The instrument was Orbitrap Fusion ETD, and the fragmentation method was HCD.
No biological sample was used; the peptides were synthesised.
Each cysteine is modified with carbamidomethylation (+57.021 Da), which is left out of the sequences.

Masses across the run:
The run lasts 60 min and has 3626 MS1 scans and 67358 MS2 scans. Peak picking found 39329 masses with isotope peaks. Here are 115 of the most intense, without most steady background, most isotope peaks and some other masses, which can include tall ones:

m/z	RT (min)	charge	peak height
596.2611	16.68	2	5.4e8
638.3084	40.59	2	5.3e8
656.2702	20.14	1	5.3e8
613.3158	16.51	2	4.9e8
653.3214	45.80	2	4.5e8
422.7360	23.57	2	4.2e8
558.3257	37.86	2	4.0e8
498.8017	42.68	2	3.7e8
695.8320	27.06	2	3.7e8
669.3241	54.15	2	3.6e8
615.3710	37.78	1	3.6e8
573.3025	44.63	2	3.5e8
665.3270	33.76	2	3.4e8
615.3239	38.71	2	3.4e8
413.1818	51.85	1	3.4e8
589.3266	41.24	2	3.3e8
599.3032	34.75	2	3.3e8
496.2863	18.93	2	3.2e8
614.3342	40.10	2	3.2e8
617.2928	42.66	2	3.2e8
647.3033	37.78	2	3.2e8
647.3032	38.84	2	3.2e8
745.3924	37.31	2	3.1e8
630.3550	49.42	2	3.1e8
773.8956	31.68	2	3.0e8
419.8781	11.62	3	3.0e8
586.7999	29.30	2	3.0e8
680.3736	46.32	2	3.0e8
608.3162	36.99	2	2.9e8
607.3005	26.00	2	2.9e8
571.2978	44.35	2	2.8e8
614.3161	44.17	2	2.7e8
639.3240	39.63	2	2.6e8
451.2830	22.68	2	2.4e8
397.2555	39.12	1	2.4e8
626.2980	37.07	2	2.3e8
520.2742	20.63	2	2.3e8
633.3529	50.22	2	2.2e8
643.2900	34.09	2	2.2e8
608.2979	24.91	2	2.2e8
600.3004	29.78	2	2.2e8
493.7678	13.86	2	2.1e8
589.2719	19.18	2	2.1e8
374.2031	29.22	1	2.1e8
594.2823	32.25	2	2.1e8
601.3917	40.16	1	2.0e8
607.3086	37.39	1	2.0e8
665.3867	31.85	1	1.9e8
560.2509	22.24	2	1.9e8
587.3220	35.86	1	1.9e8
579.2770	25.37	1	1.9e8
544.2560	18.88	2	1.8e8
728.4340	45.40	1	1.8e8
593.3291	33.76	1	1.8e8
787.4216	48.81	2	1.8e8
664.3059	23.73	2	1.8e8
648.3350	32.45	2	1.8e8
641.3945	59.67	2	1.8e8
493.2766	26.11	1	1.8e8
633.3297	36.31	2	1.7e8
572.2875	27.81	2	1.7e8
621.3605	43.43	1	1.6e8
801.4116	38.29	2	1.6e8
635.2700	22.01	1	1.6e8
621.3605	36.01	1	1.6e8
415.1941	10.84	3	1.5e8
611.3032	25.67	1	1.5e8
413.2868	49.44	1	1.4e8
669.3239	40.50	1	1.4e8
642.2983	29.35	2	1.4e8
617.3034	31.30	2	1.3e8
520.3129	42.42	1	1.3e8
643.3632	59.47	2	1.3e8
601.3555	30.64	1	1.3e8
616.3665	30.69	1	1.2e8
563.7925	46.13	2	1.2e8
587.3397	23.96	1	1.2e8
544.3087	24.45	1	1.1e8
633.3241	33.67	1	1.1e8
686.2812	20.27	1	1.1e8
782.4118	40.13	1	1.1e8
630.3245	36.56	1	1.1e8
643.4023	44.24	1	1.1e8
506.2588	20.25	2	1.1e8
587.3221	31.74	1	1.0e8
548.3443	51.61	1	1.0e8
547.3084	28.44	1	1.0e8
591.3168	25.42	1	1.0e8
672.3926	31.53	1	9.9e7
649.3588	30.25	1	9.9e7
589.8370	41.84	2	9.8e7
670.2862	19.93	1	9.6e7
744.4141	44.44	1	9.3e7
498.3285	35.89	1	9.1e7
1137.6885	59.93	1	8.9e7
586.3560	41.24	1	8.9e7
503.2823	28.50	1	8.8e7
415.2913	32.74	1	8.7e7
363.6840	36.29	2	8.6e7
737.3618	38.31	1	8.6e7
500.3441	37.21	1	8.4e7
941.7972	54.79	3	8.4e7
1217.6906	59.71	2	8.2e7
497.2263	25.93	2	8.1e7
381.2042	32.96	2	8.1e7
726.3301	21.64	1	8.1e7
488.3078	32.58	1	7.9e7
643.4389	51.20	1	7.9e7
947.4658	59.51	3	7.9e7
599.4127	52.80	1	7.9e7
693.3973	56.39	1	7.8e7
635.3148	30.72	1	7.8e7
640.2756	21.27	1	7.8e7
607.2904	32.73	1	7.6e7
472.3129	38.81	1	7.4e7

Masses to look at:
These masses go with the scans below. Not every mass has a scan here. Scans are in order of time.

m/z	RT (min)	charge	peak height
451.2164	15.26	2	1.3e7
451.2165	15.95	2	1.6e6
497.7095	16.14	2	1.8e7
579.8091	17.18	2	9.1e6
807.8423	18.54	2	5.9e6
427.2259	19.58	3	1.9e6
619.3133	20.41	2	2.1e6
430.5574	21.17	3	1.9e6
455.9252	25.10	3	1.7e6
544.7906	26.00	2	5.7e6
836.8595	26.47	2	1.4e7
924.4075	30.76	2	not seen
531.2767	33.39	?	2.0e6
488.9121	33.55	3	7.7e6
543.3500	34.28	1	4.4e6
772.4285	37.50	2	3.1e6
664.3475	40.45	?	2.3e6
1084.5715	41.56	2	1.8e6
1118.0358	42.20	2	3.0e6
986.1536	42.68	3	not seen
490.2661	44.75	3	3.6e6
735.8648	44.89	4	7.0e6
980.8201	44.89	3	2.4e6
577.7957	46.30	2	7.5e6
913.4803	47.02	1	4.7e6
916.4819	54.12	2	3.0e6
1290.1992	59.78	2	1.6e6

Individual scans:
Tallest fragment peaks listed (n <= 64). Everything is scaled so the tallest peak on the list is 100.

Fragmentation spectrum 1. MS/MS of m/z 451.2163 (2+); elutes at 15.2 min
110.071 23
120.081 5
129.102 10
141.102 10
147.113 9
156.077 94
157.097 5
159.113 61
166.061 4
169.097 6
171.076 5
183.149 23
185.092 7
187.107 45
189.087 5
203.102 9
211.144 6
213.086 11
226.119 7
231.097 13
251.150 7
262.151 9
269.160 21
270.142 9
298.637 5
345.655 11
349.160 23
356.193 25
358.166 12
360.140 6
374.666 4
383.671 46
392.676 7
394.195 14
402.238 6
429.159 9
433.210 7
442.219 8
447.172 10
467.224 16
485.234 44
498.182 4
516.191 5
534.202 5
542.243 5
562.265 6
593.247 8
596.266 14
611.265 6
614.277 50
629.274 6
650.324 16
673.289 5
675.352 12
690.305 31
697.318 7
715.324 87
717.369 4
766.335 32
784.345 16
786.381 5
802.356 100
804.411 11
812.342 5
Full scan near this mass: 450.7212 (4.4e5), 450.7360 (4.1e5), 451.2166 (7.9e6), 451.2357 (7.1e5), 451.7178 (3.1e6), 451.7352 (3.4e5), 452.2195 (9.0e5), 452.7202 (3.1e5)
Best candidate: VSTEESLH (very high)
Peaks accounted for: y1 (156.077), y2 (269.160), y3 (356.193), y4 (485.234), y5 (614.277), y6 (715.324), y6++ (358.166), y7 (802.356), b2 (187.107), y2-H2O (251.150), y4-H2O (467.224), y5-H2O (596.266), y5-H2O++ (298.637), y6-H2O (697.318), y6-H2O++ (349.160), y7-H2O (784.345), y7-H2O++ (392.676), b2-H2O (169.097), b3-H2O (270.142), a2 (159.113), int. ST-H2O (171.076), int. ST (189.087), int. TE-CO (203.102), int. TE-H2O (213.086), int. TE (231.097), int. TEE (360.140), int. STEE (447.172), immonium H (110.071)

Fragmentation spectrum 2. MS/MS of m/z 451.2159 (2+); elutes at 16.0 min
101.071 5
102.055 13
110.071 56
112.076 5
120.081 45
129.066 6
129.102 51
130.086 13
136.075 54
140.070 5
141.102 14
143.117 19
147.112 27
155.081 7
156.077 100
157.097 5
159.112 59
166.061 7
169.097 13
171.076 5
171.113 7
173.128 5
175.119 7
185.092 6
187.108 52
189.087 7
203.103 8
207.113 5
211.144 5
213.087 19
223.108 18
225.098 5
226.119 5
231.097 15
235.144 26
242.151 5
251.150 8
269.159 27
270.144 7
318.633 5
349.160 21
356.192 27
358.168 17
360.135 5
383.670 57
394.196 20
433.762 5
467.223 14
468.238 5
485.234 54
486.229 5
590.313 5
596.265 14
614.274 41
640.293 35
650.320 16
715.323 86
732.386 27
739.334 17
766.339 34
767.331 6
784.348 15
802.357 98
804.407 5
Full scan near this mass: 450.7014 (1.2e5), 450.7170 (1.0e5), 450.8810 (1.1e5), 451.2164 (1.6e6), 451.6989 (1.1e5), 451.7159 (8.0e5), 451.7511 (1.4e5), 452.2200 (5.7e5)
The same precursor as scan 1. Shared peaks include scan 1's y1, y2, y3, y4, y5, y6, y6++ and y7.
Best candidate: VSTEESLH (very high)
Peaks accounted for: y1 (156.077), y2 (269.159), y3 (356.192), y4 (485.234), y5 (614.274), y6 (715.323), y6++ (358.168), y7 (802.357), b2 (187.108), y2-H2O (251.150), y4-H2O (467.223), y5-H2O (596.265), y6-H2O++ (349.160), y7-H2O (784.348), b2-H2O (169.097), b3-H2O (270.144), a2 (159.112), int. ST-H2O (171.076), int. ST (189.087), int. TE-CO (203.103), int. TE-H2O (213.087), int. TE (231.097), int. TEE (360.135), immonium E (102.055), immonium H (110.071), y4 13C (486.229)

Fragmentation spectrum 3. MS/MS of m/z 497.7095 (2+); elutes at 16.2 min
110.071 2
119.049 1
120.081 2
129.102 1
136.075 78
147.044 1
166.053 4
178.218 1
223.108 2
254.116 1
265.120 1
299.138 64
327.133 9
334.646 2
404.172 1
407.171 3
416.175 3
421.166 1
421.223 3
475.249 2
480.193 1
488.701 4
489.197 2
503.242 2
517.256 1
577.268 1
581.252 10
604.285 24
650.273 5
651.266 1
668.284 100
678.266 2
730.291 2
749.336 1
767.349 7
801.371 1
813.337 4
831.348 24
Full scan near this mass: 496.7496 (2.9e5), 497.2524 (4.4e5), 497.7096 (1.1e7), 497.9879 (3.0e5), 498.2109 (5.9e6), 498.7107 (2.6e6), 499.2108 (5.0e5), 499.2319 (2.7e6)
Best candidate: YYSCRVM(ox) (very high)
Peaks accounted for: y1 (166.053), y2 (265.120), y3 (421.223), y4 (581.252), y5 (668.284), y5++ (334.646), y6 (831.348), y6++ (416.175), b2 (327.133), b5 (730.291), y4-CH4SO (517.256), y5-CH4SO (604.285), y5-H2O (650.273), y6-CH4SO (767.349), y6-H2O (813.337), y6-H2O++ (407.171), a2 (299.138), p-H2O++ (488.701), p-NH3++ (489.197), int. SCR (404.172), int. SCRV (503.242), immonium Y (136.075), y5-H2O 13C (651.266)

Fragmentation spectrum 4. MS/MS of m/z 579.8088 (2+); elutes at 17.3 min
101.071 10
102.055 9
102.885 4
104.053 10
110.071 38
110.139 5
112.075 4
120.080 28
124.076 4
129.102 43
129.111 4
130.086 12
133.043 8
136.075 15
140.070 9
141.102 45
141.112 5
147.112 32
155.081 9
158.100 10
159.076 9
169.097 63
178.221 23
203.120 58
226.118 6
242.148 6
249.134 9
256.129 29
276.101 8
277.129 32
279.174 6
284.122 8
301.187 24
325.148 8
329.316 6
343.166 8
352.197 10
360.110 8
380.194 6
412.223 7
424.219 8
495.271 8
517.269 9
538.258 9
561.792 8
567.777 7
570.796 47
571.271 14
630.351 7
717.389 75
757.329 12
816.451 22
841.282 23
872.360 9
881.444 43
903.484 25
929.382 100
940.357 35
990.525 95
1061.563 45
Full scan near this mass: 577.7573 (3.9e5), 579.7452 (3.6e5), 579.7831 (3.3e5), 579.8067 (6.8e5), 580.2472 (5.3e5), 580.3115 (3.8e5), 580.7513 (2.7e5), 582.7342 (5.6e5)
Best candidate: PASSVSLNQGAK (very high)
Peaks accounted for: y1 (147.112), y5 (517.269), y6 (630.351), y7 (717.389), y8 (816.451), y9 (903.484), y10 (990.525), y11 (1061.563), b2 (169.097), b3 (256.129), b4 (343.166), y1-H2O (129.102), y1-NH3 (130.086), b4-H2O (325.148), b5-H2O (424.219), a2 (141.102), p-H2O++ (570.796), int. AS (159.076), immonium Q (101.071)

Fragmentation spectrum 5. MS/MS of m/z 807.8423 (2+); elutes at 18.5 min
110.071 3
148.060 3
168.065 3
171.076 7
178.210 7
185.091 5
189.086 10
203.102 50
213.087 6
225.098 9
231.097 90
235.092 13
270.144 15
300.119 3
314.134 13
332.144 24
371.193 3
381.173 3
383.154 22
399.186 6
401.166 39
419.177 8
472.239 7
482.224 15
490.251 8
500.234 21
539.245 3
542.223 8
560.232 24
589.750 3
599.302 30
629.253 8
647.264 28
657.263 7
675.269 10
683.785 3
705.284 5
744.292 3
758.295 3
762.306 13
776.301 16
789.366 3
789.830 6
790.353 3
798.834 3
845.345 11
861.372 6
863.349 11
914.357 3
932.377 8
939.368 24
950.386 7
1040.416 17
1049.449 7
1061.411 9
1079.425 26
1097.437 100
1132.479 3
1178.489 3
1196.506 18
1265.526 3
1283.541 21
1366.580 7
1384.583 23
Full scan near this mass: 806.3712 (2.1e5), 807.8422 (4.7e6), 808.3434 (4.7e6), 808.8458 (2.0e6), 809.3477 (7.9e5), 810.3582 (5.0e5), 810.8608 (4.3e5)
Best candidate: TETSVGTYESHSTSE (very high)
Peaks accounted for: y1 (148.060), y2 (235.092), y5 (560.232), y6 (647.264), y7 (776.301), y8 (939.368), y9 (1040.416), y10 (1097.437), y11 (1196.506), y12 (1283.541), y13 (1384.583), b2 (231.097), b3 (332.144), b4 (419.177), y5-H2O (542.223), y6-H2O (629.253), y7-H2O (758.295), y10-H2O (1079.425), y11-H2O (1178.489), y11-H2O++ (589.750), y12-H2O (1265.526), y13-H2O (1366.580), y13-H2O++ (683.785), b2-H2O (213.087), b3-H2O (314.134), b4-H2O (401.166), b5-H2O (500.234), a2 (203.102), p-H2O++ (798.834), int. TS-H2O (171.076), int. TS (189.086), int. SH (225.098), immonium H (110.071)

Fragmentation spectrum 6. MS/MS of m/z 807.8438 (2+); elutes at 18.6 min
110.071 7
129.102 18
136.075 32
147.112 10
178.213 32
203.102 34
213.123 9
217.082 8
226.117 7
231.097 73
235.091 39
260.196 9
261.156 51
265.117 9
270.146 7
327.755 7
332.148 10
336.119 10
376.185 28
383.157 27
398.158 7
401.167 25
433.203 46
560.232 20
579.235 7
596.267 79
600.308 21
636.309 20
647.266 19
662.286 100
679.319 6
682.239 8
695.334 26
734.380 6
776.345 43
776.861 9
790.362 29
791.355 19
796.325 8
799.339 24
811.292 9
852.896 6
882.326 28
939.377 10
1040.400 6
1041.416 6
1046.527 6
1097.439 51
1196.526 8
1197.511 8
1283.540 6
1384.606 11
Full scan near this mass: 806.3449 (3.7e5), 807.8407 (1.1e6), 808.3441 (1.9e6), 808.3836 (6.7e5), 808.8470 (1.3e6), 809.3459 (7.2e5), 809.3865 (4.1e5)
The same precursor as scan 5 and at about the same time. The peaks in common include that scan's y5, y6, y8, y9, y10, y11, y12 and y13.
Best candidate: TETSVGTYESHSTSE (very high)
Peaks accounted for: y2 (235.091), y5 (560.232), y6 (647.266), y8 (939.377), y9 (1040.400), y10 (1097.439), y11 (1196.526), y12 (1283.540), y13 (1384.606), b2 (231.097), b3 (332.148), y2-H2O (217.082), b4-H2O (401.167), a2 (203.102), p-NH3++ (799.339), immonium H (110.071), immonium Y (136.075), y9 13C (1041.416), y11 13C (1197.511)

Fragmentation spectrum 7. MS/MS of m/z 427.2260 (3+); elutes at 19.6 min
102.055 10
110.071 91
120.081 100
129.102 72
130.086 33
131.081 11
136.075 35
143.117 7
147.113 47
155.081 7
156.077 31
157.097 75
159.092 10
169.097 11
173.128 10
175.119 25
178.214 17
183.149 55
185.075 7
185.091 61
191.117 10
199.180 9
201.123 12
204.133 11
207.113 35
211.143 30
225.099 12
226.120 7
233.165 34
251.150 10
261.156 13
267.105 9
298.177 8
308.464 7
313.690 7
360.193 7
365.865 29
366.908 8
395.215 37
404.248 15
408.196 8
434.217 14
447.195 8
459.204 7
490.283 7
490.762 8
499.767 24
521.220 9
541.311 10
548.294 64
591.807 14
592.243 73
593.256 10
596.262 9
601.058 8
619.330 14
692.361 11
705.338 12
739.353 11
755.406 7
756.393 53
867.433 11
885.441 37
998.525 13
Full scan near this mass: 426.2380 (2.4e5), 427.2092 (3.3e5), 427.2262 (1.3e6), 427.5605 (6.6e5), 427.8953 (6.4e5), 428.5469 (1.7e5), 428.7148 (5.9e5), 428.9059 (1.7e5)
Best candidate: PSPLETNHSLGK (very high)
Peaks accounted for: y1 (147.113), y2 (204.133), y4 (404.248), y5 (541.311), y7 (756.393), y8 (885.441), y9 (998.525), y9++ (499.767), y10++ (548.294), y10+++ (365.865), y11++ (591.807), b2 (185.091), b7 (739.353), y1-H2O (129.102), y1-NH3 (130.086), y8-H2O (867.433), y8-H2O++ (434.217), y9-H2O++ (490.762), a2 (157.097), int. SL-CO (173.128), int. PL-CO (183.149), int. SL (201.123), int. PL (211.143), int. HS (225.099), int. SPL (298.177), immonium E (102.055), immonium H (110.071)

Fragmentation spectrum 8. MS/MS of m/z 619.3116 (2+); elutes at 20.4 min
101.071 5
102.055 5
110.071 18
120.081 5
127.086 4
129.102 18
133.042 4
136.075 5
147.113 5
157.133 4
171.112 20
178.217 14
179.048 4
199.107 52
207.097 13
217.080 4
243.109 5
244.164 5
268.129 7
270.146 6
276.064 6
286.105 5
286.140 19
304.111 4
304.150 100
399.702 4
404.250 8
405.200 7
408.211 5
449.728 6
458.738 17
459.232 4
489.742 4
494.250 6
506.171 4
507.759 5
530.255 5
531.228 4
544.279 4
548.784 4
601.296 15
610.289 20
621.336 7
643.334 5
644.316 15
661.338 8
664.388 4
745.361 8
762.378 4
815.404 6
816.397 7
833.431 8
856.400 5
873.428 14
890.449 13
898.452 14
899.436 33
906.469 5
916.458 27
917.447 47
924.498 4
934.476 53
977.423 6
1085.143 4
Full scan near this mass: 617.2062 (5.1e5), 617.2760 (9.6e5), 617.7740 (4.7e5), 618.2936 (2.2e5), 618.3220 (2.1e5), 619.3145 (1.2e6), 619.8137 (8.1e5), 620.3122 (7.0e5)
Best candidate: QNAPHITATPTS (very high)
Peaks accounted for: y2 (207.097), y3 (304.150), y4 (405.200), y9 (924.498), b2 (243.109), b6 (661.338), b7 (762.378), b8 (833.431), b9 (934.476), y3-H2O (286.140), y9-H2O (906.469), b5-H2O (530.255), b5-NH3 (531.228), b6-H2O (643.334), b6-NH3 (644.316), b7-NH3 (745.361), b8-H2O (815.404), b8-NH3 (816.397), b8-H2O++ (408.211), b9-H2O (916.458), b9-NH3 (917.447), b9-H2O++ (458.738), b9-NH3++ (459.232), b10-NH3++ (507.759), a1 (101.071), p-H2O++ (610.289), int. TP-CO (171.112), int. TP (199.107), int. ATP (270.146), int. PHITAT (621.336), immonium H (110.071)

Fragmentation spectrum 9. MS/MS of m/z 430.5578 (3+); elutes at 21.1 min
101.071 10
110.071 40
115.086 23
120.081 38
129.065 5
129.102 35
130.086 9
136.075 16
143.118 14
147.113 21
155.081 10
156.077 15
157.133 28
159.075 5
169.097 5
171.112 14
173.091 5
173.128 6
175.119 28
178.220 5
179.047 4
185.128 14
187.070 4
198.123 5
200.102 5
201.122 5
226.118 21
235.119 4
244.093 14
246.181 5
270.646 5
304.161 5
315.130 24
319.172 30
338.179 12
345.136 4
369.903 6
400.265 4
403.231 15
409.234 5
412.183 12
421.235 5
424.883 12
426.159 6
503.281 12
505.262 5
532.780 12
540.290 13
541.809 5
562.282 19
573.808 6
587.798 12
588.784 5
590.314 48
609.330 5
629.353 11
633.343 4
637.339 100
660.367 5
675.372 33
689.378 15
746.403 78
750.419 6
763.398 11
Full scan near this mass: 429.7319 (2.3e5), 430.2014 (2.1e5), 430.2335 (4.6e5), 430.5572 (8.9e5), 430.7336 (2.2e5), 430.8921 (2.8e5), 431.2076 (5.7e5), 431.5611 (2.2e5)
Best candidate: PQADQLPHVER (very high)
Peaks accounted for: y1 (175.119), y2 (304.161), y3 (403.231), y4 (540.290), y4++ (270.646), y5 (637.339), y5++ (319.172), y6 (750.419), y9++ (532.780), b2 (226.118), b4 (412.183), y10-H2O++ (587.798), a2 (198.123), p-NH3+++ (424.883), int. QAD (315.130), immonium Q (101.071), immonium H (110.071)

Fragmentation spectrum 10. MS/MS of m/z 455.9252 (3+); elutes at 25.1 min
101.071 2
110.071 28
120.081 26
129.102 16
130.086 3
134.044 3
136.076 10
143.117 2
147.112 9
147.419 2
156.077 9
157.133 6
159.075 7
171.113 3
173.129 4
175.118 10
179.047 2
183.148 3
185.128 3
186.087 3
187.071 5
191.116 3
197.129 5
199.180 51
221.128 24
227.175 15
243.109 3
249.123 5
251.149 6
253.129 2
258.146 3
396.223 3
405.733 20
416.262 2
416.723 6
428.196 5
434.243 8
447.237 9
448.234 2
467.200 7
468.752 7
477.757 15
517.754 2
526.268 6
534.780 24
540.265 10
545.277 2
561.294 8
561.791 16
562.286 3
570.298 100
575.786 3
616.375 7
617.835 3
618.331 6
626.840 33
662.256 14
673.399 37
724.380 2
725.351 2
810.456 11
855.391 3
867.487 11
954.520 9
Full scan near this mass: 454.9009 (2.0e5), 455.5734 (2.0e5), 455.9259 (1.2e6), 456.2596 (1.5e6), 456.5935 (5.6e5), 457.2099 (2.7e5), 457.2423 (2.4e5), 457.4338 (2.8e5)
Best candidate: LLANSGHGSLLQR (very high)
Peaks accounted for: y1 (175.118), y3 (416.262), y5 (616.375), y6 (673.399), y7 (810.456), y7++ (405.733), y8 (867.487), y8++ (434.243), y9 (954.520), y9++ (477.757), y10++ (534.780), y11++ (570.298), y12++ (626.840), b2 (227.175), y9-H2O++ (468.752), y10-NH3++ (526.268), y11-H2O++ (561.294), y11-NH3++ (561.791), y12-H2O++ (617.835), y12-NH3++ (618.331), a2 (199.180), int. LA-CO (157.133), int. LA (185.128), int. AN (186.087), int. GSL (258.146), immonium Q (101.071), immonium H (110.071), y11-NH3++ 13C (562.286)

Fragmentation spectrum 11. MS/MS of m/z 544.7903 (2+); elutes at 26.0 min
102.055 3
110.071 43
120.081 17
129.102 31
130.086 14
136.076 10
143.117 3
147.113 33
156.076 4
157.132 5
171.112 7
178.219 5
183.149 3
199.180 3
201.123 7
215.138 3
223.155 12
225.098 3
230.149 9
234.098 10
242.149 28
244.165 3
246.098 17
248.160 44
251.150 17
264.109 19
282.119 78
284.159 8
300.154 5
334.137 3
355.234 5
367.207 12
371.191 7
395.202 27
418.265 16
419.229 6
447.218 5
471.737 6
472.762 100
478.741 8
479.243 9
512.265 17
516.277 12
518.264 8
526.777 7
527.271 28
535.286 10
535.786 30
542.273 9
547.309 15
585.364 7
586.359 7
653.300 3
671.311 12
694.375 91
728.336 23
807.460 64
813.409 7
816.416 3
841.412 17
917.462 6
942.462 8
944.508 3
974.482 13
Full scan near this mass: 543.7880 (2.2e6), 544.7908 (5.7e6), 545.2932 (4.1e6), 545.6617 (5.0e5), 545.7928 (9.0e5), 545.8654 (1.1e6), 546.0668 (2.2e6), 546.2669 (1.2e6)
Best candidate: GSHIFEGITK (very high)
Peaks accounted for: y1 (147.113), y2 (248.160), y4 (418.265), y5 (547.309), y6 (694.375), y7 (807.460), y8 (944.508), y8++ (472.762), y9++ (516.277), b3 (282.119), b4 (395.202), b5 (542.273), b6 (671.311), b7 (728.336), b8 (841.412), b9 (942.462), b9++ (471.737), y1-H2O (129.102), y1-NH3 (130.086), y2-H2O (230.149), b3-H2O (264.109), b6-H2O (653.300), a4 (367.207), p-H2O++ (535.786), int. GI-CO (143.117), int. GI (171.112), int. IT (215.138), int. HI-CO (223.155), int. SH (225.098), int. HI (251.150), int. EGI (300.154), int. FEG (334.137), int. IFEG (447.218), immonium E (102.055), immonium H (110.071), immonium F (120.081)

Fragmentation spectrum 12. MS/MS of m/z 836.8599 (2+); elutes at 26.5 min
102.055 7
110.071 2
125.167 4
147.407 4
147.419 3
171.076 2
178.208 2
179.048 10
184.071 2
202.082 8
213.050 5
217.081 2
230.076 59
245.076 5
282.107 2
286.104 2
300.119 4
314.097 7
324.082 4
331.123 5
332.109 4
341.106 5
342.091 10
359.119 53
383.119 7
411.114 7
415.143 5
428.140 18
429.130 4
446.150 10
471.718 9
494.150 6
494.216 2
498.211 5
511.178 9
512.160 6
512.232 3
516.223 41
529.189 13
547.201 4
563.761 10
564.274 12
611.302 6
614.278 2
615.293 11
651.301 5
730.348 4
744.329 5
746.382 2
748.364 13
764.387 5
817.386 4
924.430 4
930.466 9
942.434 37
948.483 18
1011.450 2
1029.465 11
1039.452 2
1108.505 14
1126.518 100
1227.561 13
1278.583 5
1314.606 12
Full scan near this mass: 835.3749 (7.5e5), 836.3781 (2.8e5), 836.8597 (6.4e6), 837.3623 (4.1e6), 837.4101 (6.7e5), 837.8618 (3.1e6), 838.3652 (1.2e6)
Best candidate: NDESTPSPTEVHSLC (very high)
Peaks accounted for: y1 (179.048), y4 (516.223), y5 (615.293), y6 (744.329), y8 (942.434), y8++ (471.718), y9 (1029.465), y10 (1126.518), y10++ (563.761), y11 (1227.561), y11++ (614.278), y12 (1314.606), b2 (230.076), b3 (359.119), b4 (446.150), b5 (547.201), y4-H2O (498.211), y8-H2O (924.430), y9-H2O (1011.450), y10-H2O (1108.505), b2-NH3 (213.050), b3-H2O (341.106), b3-NH3 (342.091), b4-H2O (428.140), b4-NH3 (429.130), b5-H2O (529.189), a2 (202.082), a3 (331.123), int. ES (217.081), int. DE (245.076), int. DES-H2O (314.097), int. DES (332.109), int. PSPTE (512.232), int. PTEVH (564.274), int. PSPTEV (611.302), int. PTEVHS (651.301), immonium E (102.055), immonium H (110.071)

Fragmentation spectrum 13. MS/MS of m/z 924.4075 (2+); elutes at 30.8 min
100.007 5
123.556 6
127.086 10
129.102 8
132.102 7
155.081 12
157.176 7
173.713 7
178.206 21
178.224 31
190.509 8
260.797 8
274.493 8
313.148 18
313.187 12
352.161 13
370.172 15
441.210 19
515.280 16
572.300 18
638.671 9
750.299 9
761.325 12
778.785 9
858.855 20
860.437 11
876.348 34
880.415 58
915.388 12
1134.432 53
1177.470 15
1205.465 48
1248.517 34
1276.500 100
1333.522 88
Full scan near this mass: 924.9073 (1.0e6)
Best candidate: DRWSSEDEEAAGPSQAL (high)
Peaks accounted for: y1 (132.102), y5 (515.280), y6 (572.300), b6 (761.325), b7 (876.348), b9 (1134.432), b10 (1205.465), b11 (1276.500), b12 (1333.522), b16++ (858.855), y3-H2O (313.187), b14-H2O++ (750.299), a10 (1177.470), a11 (1248.517), p-H2O++ (915.388), int. GP-CO (127.086), int. GP (155.081), int. PSQ (313.148), int. GPSQ (370.172)

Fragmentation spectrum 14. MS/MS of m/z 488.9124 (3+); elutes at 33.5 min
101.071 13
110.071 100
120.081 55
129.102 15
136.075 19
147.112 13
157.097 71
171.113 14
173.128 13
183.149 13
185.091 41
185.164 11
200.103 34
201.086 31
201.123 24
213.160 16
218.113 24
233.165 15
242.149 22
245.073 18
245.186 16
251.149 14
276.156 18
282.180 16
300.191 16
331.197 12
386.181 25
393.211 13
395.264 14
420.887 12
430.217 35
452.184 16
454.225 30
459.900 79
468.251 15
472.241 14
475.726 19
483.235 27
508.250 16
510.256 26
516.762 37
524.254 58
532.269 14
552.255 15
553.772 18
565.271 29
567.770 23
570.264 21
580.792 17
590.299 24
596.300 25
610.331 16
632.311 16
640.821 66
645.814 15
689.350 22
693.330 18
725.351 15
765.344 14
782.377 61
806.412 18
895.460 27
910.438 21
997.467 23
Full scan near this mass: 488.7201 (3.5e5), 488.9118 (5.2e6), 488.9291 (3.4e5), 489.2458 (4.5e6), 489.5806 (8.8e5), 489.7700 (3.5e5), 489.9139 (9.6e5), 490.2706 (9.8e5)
Best candidate: SPTFHLGDAAHLQA (very high)
Peaks accounted for: y2 (218.113), y3 (331.197), y4 (468.251), y6 (610.331), y7 (725.351), y8 (782.377), y9 (895.460), y10++ (516.762), y11++ (590.299), y12++ (640.821), y13++ (689.350), y13+++ (459.900), b2 (185.091), b5 (570.264), b10 (997.467), b11++ (567.770), y2-H2O (200.103), y2-NH3 (201.086), y8-NH3 (765.344), y10-NH3++ (508.250), y12-NH3++ (632.311), b5-H2O (552.255), a2 (157.097), p-NH3+++ (483.235), int. LG (171.113), int. LQ (242.149), int. HL (251.149), int. TFH (386.181), immonium Q (101.071), immonium H (110.071), immonium F (120.081)

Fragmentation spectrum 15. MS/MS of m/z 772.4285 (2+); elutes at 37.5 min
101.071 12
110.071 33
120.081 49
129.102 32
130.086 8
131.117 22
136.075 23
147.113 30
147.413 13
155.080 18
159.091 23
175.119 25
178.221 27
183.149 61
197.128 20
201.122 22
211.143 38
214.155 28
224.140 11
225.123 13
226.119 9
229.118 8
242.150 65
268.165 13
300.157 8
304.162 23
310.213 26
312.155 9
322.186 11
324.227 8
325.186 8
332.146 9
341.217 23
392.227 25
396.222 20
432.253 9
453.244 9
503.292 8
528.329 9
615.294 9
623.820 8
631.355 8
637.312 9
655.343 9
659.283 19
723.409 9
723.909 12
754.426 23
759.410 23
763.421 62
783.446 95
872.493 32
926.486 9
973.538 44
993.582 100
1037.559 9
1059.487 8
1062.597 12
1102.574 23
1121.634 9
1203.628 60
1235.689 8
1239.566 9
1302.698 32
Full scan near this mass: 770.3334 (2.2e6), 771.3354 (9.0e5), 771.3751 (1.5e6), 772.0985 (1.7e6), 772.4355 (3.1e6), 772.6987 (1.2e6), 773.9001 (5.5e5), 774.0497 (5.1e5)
Best candidate: QLVTETLQQASRVA (very high)
Peaks accounted for: y4 (432.253), y5 (503.292), y6 (631.355), y7 (759.410), y8 (872.493), y9 (973.538), y10 (1102.574), y11 (1203.628), y12 (1302.698), b2 (242.150), b3 (341.217), b2-H2O (224.140), b2-NH3 (225.123), a1 (101.071), a2 (214.155), p-H2O++ (763.421), int. TET (332.146)

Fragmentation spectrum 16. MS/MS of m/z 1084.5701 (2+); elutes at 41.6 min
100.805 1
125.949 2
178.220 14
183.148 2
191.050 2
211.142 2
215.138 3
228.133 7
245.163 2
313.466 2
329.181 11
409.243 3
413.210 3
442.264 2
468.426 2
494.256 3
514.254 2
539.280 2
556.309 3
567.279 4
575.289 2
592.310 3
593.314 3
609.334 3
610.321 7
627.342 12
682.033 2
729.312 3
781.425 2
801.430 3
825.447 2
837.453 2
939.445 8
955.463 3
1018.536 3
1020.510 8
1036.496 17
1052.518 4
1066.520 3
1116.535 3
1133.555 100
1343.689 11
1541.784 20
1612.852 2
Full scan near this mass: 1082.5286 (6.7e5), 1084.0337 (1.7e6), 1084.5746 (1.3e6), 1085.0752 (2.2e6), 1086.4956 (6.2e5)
Best candidate: TLNLNAPTPIPPPITSHAGQE (very high)
Peaks accounted for: y7 (729.312), y9 (939.445), y10 (1036.496), y11 (1133.555), y11++ (567.279), y13 (1343.689), y15 (1541.784), b2 (215.138), b3 (329.181), b4 (442.264), b5 (556.309), b6 (627.342), b8 (825.447), y11-NH3 (1116.535), b5-NH3 (539.280), b6-H2O (609.334), b6-NH3 (610.321), b10-NH3 (1018.536), int. PI-CO (183.148), int. PI (211.142), int. LN (228.133), int. PTPI (409.243), int. NLNA (413.210)

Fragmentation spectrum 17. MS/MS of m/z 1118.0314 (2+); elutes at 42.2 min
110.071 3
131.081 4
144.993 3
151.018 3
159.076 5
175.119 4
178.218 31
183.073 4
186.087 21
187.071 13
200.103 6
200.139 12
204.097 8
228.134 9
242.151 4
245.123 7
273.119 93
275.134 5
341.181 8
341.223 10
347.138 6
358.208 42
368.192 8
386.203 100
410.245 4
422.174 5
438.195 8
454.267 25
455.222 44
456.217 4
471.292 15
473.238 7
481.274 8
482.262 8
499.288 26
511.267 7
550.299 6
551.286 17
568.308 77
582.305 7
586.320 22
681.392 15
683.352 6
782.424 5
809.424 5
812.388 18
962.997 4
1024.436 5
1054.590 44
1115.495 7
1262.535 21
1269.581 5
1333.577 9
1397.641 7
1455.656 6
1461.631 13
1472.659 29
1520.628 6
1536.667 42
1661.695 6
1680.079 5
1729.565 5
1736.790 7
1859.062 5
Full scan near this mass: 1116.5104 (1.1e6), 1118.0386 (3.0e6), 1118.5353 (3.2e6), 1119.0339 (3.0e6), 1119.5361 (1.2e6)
Best candidate: SANLISIPIYHATESSEM(ox)AQG (high)
Peaks accounted for: y2 (204.097), y3 (275.134), y4 (422.174), y14 (1536.667), y16 (1736.790), b2 (159.076), b3 (273.119), b4 (386.203), b5 (499.288), b6 (586.320), y2-H2O (186.087), y2-NH3 (187.071), y12-CH4SO (1262.535), y14-CH4SO (1472.659), b4-H2O (368.192), b5-H2O (481.274), b5-NH3 (482.262), b6-H2O (568.308), b7-H2O (681.392), b10-H2O (1054.590), a2 (131.081), a3 (245.123), a4 (358.208), a5 (471.292), int. AQ (200.103), int. NL-CO (200.139), int. NL (228.134), int. NLI (341.223), int. M(ox)AQ (347.138), int. PIYH (511.267), int. PIYHA (582.305), int. PIYHAT (683.352), immonium H (110.071)

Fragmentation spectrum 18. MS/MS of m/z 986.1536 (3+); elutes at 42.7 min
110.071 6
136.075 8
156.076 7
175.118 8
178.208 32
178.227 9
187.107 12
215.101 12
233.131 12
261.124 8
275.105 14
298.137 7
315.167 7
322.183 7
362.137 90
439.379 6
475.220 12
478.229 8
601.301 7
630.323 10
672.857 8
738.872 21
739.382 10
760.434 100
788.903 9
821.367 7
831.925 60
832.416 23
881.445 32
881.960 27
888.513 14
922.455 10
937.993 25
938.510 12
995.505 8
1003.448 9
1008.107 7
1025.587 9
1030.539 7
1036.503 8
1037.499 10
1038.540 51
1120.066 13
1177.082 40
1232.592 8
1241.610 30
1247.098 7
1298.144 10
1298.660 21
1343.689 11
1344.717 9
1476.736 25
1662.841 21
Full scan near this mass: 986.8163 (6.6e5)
Best candidate: DVM(ox)LENYSNLVSVGYCAHKPEVIFR (very high)
Peaks accounted for: y1 (175.118), y2 (322.183), y6 (760.434), y7 (888.513), y8 (1025.587), y12 (1476.736), y12++ (738.872), y14 (1662.841), y14++ (831.925), y15++ (881.445), y16++ (937.993), y18++ (1038.540), y19++ (1120.066), y20++ (1177.082), y21++ (1241.610), y22++ (1298.144), b2 (215.101), b3 (362.137), b4 (475.220), y21-H2O++ (1232.592), b3-CH4SO (298.137), a2 (187.107), int. M(ox)L-CO (233.131), int. M(ox)L (261.124), int. SNL (315.167), int. YSNL (478.229), immonium H (110.071), immonium Y (136.075), y12++ 13C (739.382), y14++ 13C (832.416), y15++ 13C (881.960), y16++ 13C (938.510), y22++ 13C (1298.660)

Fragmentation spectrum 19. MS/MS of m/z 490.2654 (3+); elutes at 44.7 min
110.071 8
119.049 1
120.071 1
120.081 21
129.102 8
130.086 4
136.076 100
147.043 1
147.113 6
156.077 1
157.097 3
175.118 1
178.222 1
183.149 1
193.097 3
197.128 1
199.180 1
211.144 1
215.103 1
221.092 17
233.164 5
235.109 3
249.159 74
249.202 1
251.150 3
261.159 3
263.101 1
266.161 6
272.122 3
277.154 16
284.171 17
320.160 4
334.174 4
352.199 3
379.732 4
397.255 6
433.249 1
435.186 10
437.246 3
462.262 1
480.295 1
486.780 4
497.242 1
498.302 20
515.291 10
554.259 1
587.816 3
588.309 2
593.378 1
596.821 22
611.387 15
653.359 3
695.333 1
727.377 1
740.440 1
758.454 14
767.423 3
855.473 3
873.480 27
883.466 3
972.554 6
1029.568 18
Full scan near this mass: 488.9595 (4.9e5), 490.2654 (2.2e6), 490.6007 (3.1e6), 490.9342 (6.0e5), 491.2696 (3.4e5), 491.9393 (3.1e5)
Best candidate: YLYGVDFLTLHK (very high)
Peaks accounted for: y1 (147.113), y2 (284.171), y3 (397.255), y4 (498.302), y5 (611.387), y6 (758.454), y6++ (379.732), y7 (873.480), y7++ (437.246), y8 (972.554), y8++ (486.780), y9 (1029.568), y9++ (515.291), y10++ (596.821), y11++ (653.359), b2 (277.154), b4 (497.242), y1-H2O (129.102), y1-NH3 (130.086), y2-H2O (266.161), y4-H2O (480.295), y5-H2O (593.378), y6-H2O (740.440), y7-H2O (855.473), y10-H2O++ (587.816), y10-NH3++ (588.309), a2 (249.159), int. GV (157.097), int. YG-CO (193.097), int. VD (215.103), int. YG (221.092), int. FL-CO (233.164), int. DF-CO (235.109), int. LH (251.150), int. FL (261.159), int. DF (263.101), int. GVD (272.122), int. YGV (320.160), int. LYG (334.174), int. TLH (352.199), int. LYGV (433.249), int. YGVD (435.186), immonium H (110.071), immonium F (120.081), immonium Y (136.076)

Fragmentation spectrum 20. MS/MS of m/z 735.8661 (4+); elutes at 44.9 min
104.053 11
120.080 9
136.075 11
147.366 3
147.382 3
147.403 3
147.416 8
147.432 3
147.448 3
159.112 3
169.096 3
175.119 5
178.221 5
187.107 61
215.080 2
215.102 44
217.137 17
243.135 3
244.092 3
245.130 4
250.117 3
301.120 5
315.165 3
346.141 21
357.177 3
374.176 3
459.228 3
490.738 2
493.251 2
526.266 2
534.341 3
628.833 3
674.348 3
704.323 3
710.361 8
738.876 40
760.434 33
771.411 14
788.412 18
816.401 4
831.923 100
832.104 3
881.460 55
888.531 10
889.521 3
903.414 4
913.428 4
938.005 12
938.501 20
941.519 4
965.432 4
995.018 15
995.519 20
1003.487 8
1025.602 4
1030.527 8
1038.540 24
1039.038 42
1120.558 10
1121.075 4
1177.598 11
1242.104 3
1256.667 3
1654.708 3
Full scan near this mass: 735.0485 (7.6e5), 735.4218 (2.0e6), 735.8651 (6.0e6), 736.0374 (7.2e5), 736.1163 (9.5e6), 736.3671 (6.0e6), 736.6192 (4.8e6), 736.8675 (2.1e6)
Relative to scan 18, the neutral mass is about 16.00 Da lighter. Shared peaks include that scan's y6, y7, y8, y12++, y14++, y15++, y16++ and y18++. Shifted by that mass: that scan's b3 to 346.141, b4 to 459.228.
Best candidate: DVMLENYSNLVSVGYCAHKPEVIFR (very high)
Peaks accounted for: y1 (175.119), y4 (534.341), y6 (760.434), y7 (888.531), y8 (1025.602), y10 (1256.667), y10++ (628.833), y11++ (710.361), y12++ (738.876), y13++ (788.412), y14++ (831.923), y15++ (881.460), y16++ (938.005), y17++ (995.018), y18++ (1038.540), b2 (215.102), b3 (346.141), b4 (459.228), a2 (187.107), int. ML-CO (217.137), int. LE (243.135), int. EN (244.092), int. ML (245.130), int. SNL (315.165), int. LEN (357.177), int. MLE (374.176), immonium M (104.053), immonium F (120.080), immonium Y (136.075), y7 13C (889.521), y16++ 13C (938.501), y17++ 13C (995.519), y18++ 13C (1039.038)

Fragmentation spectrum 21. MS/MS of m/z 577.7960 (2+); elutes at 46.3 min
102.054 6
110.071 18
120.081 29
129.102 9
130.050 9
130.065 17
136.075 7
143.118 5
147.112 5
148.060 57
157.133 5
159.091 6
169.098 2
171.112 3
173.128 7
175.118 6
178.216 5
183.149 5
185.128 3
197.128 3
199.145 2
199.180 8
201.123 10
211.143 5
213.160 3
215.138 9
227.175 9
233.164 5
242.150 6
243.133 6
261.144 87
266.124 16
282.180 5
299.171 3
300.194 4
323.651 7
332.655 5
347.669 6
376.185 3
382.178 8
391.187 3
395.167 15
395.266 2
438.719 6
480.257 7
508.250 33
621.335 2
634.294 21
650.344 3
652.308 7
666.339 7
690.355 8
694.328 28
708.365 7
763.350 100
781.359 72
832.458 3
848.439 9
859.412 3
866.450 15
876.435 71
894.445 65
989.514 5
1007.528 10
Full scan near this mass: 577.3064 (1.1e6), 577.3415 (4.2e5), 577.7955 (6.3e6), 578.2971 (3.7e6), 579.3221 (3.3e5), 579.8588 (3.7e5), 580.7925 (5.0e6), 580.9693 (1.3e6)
Best candidate: HQEIWSILE (very high)
Peaks accounted for: y1 (148.060), y2 (261.144), b2 (266.124), b3 (395.167), b4 (508.250), b5 (694.328), b5++ (347.669), b6 (781.359), b6++ (391.187), b7 (894.445), b8 (1007.528), y1-H2O (130.050), y2-H2O (243.133), b6-H2O (763.350), b6-H2O++ (382.178), b7-H2O (876.435), b7-H2O++ (438.719), b8-H2O (989.514), a4 (480.257), a5 (666.339), a7 (866.450), int. SI-CO (173.128), int. IL-CO (199.180), int. SI (201.123), int. IL (227.175), immonium E (102.054), immonium H (110.071), immonium W (159.091)

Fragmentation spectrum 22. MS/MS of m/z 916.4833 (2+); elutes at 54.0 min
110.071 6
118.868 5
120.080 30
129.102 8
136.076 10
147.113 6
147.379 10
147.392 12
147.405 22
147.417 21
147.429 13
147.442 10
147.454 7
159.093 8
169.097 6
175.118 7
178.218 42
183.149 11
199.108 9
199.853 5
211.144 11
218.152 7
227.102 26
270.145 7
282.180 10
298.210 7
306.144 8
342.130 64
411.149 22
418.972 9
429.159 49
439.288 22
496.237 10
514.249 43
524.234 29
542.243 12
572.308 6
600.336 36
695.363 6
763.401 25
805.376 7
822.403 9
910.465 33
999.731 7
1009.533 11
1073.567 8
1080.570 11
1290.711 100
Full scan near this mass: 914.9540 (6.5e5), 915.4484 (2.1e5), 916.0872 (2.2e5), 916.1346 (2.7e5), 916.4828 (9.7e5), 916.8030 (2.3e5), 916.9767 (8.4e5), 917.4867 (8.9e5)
Best candidate: PEDSLPLAVFYGPLDAK (high)
Peaks accounted for: y1 (147.113), y2 (218.152), y6 (600.336), y7 (763.401), y8 (910.465), y9 (1009.533), y10 (1080.570), y12 (1290.711), b2 (227.102), b3 (342.130), b4 (429.159), b5 (542.243), y1-H2O (129.102), b4-H2O (411.149), b5-H2O (524.234), a2 (199.108), a5 (514.249), int. LP-CO (183.149), int. LP (211.144), int. PLA (282.180), immonium F (120.080), immonium Y (136.076)

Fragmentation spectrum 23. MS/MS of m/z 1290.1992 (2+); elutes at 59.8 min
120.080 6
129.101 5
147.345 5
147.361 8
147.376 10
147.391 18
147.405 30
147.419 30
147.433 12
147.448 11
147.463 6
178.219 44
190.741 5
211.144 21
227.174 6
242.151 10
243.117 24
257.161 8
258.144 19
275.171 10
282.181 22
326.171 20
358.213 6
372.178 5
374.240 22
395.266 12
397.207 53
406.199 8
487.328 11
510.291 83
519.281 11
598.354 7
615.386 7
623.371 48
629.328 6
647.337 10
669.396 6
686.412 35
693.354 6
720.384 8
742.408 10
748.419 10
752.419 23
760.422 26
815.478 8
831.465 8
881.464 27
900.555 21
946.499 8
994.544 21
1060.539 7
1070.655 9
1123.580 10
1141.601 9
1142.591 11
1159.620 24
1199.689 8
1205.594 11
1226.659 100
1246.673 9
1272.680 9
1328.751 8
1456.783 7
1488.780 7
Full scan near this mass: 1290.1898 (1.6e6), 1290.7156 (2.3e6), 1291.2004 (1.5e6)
Best candidate: DPLALIEELEQEEGLTLAQLVQK (very high)
Peaks accounted for: y2 (275.171), y3 (374.240), y4 (487.328), y5 (615.386), y6 (686.412), y8 (900.555), y10 (1070.655), y11 (1199.689), y12 (1328.751), y13 (1456.783), b3 (326.171), b4 (397.207), b5 (510.291), b6 (623.371), b7 (752.419), b8 (881.464), b9 (994.544), b10 (1123.580), y1-H2O (129.101), y2-H2O (257.161), y2-NH3 (258.144), y5-NH3 (598.354), y6-NH3 (669.396), y13-NH3++ (720.384), int. PL (211.144), int. LI (227.174), int. QL (242.151), int. PLA (282.181), int. IEE (372.178), int. PLAL (395.266)

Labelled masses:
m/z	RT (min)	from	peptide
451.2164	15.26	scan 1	VSTEESLH
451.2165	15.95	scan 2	VSTEESLH
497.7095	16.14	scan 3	YYSCRVM(ox)
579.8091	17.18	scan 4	PASSVSLNQGAK
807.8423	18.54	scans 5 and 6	TETSVGTYESHSTSE
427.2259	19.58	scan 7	PSPLETNHSLGK
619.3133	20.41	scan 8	QNAPHITATPTS
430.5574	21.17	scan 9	PQADQLPHVER
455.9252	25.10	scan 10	LLANSGHGSLLQR
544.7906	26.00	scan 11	GSHIFEGITK
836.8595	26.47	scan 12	NDESTPSPTEVHSLC
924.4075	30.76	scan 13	DRWSSEDEEAAGPSQAL
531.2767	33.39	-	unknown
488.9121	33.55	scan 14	SPTFHLGDAAHLQA
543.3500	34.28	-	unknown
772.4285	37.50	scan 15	QLVTETLQQASRVA
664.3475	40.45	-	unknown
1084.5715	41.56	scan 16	TLNLNAPTPIPPPITSHAGQE
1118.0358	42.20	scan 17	SANLISIPIYHATESSEM(ox)AQG
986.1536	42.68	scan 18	DVM(ox)LENYSNLVSVGYCAHKPEVIFR
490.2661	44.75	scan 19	YLYGVDFLTLHK
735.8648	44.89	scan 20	DVMLENYSNLVSVGYCAHKPEVIFR
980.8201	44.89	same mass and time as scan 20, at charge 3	DVMLENYSNLVSVGYCAHKPEVIFR
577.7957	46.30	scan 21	HQEIWSILE
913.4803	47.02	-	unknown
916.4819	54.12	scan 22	PEDSLPLAVFYGPLDAK
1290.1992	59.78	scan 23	DPLALIEELEQEEGLTLAQLVQK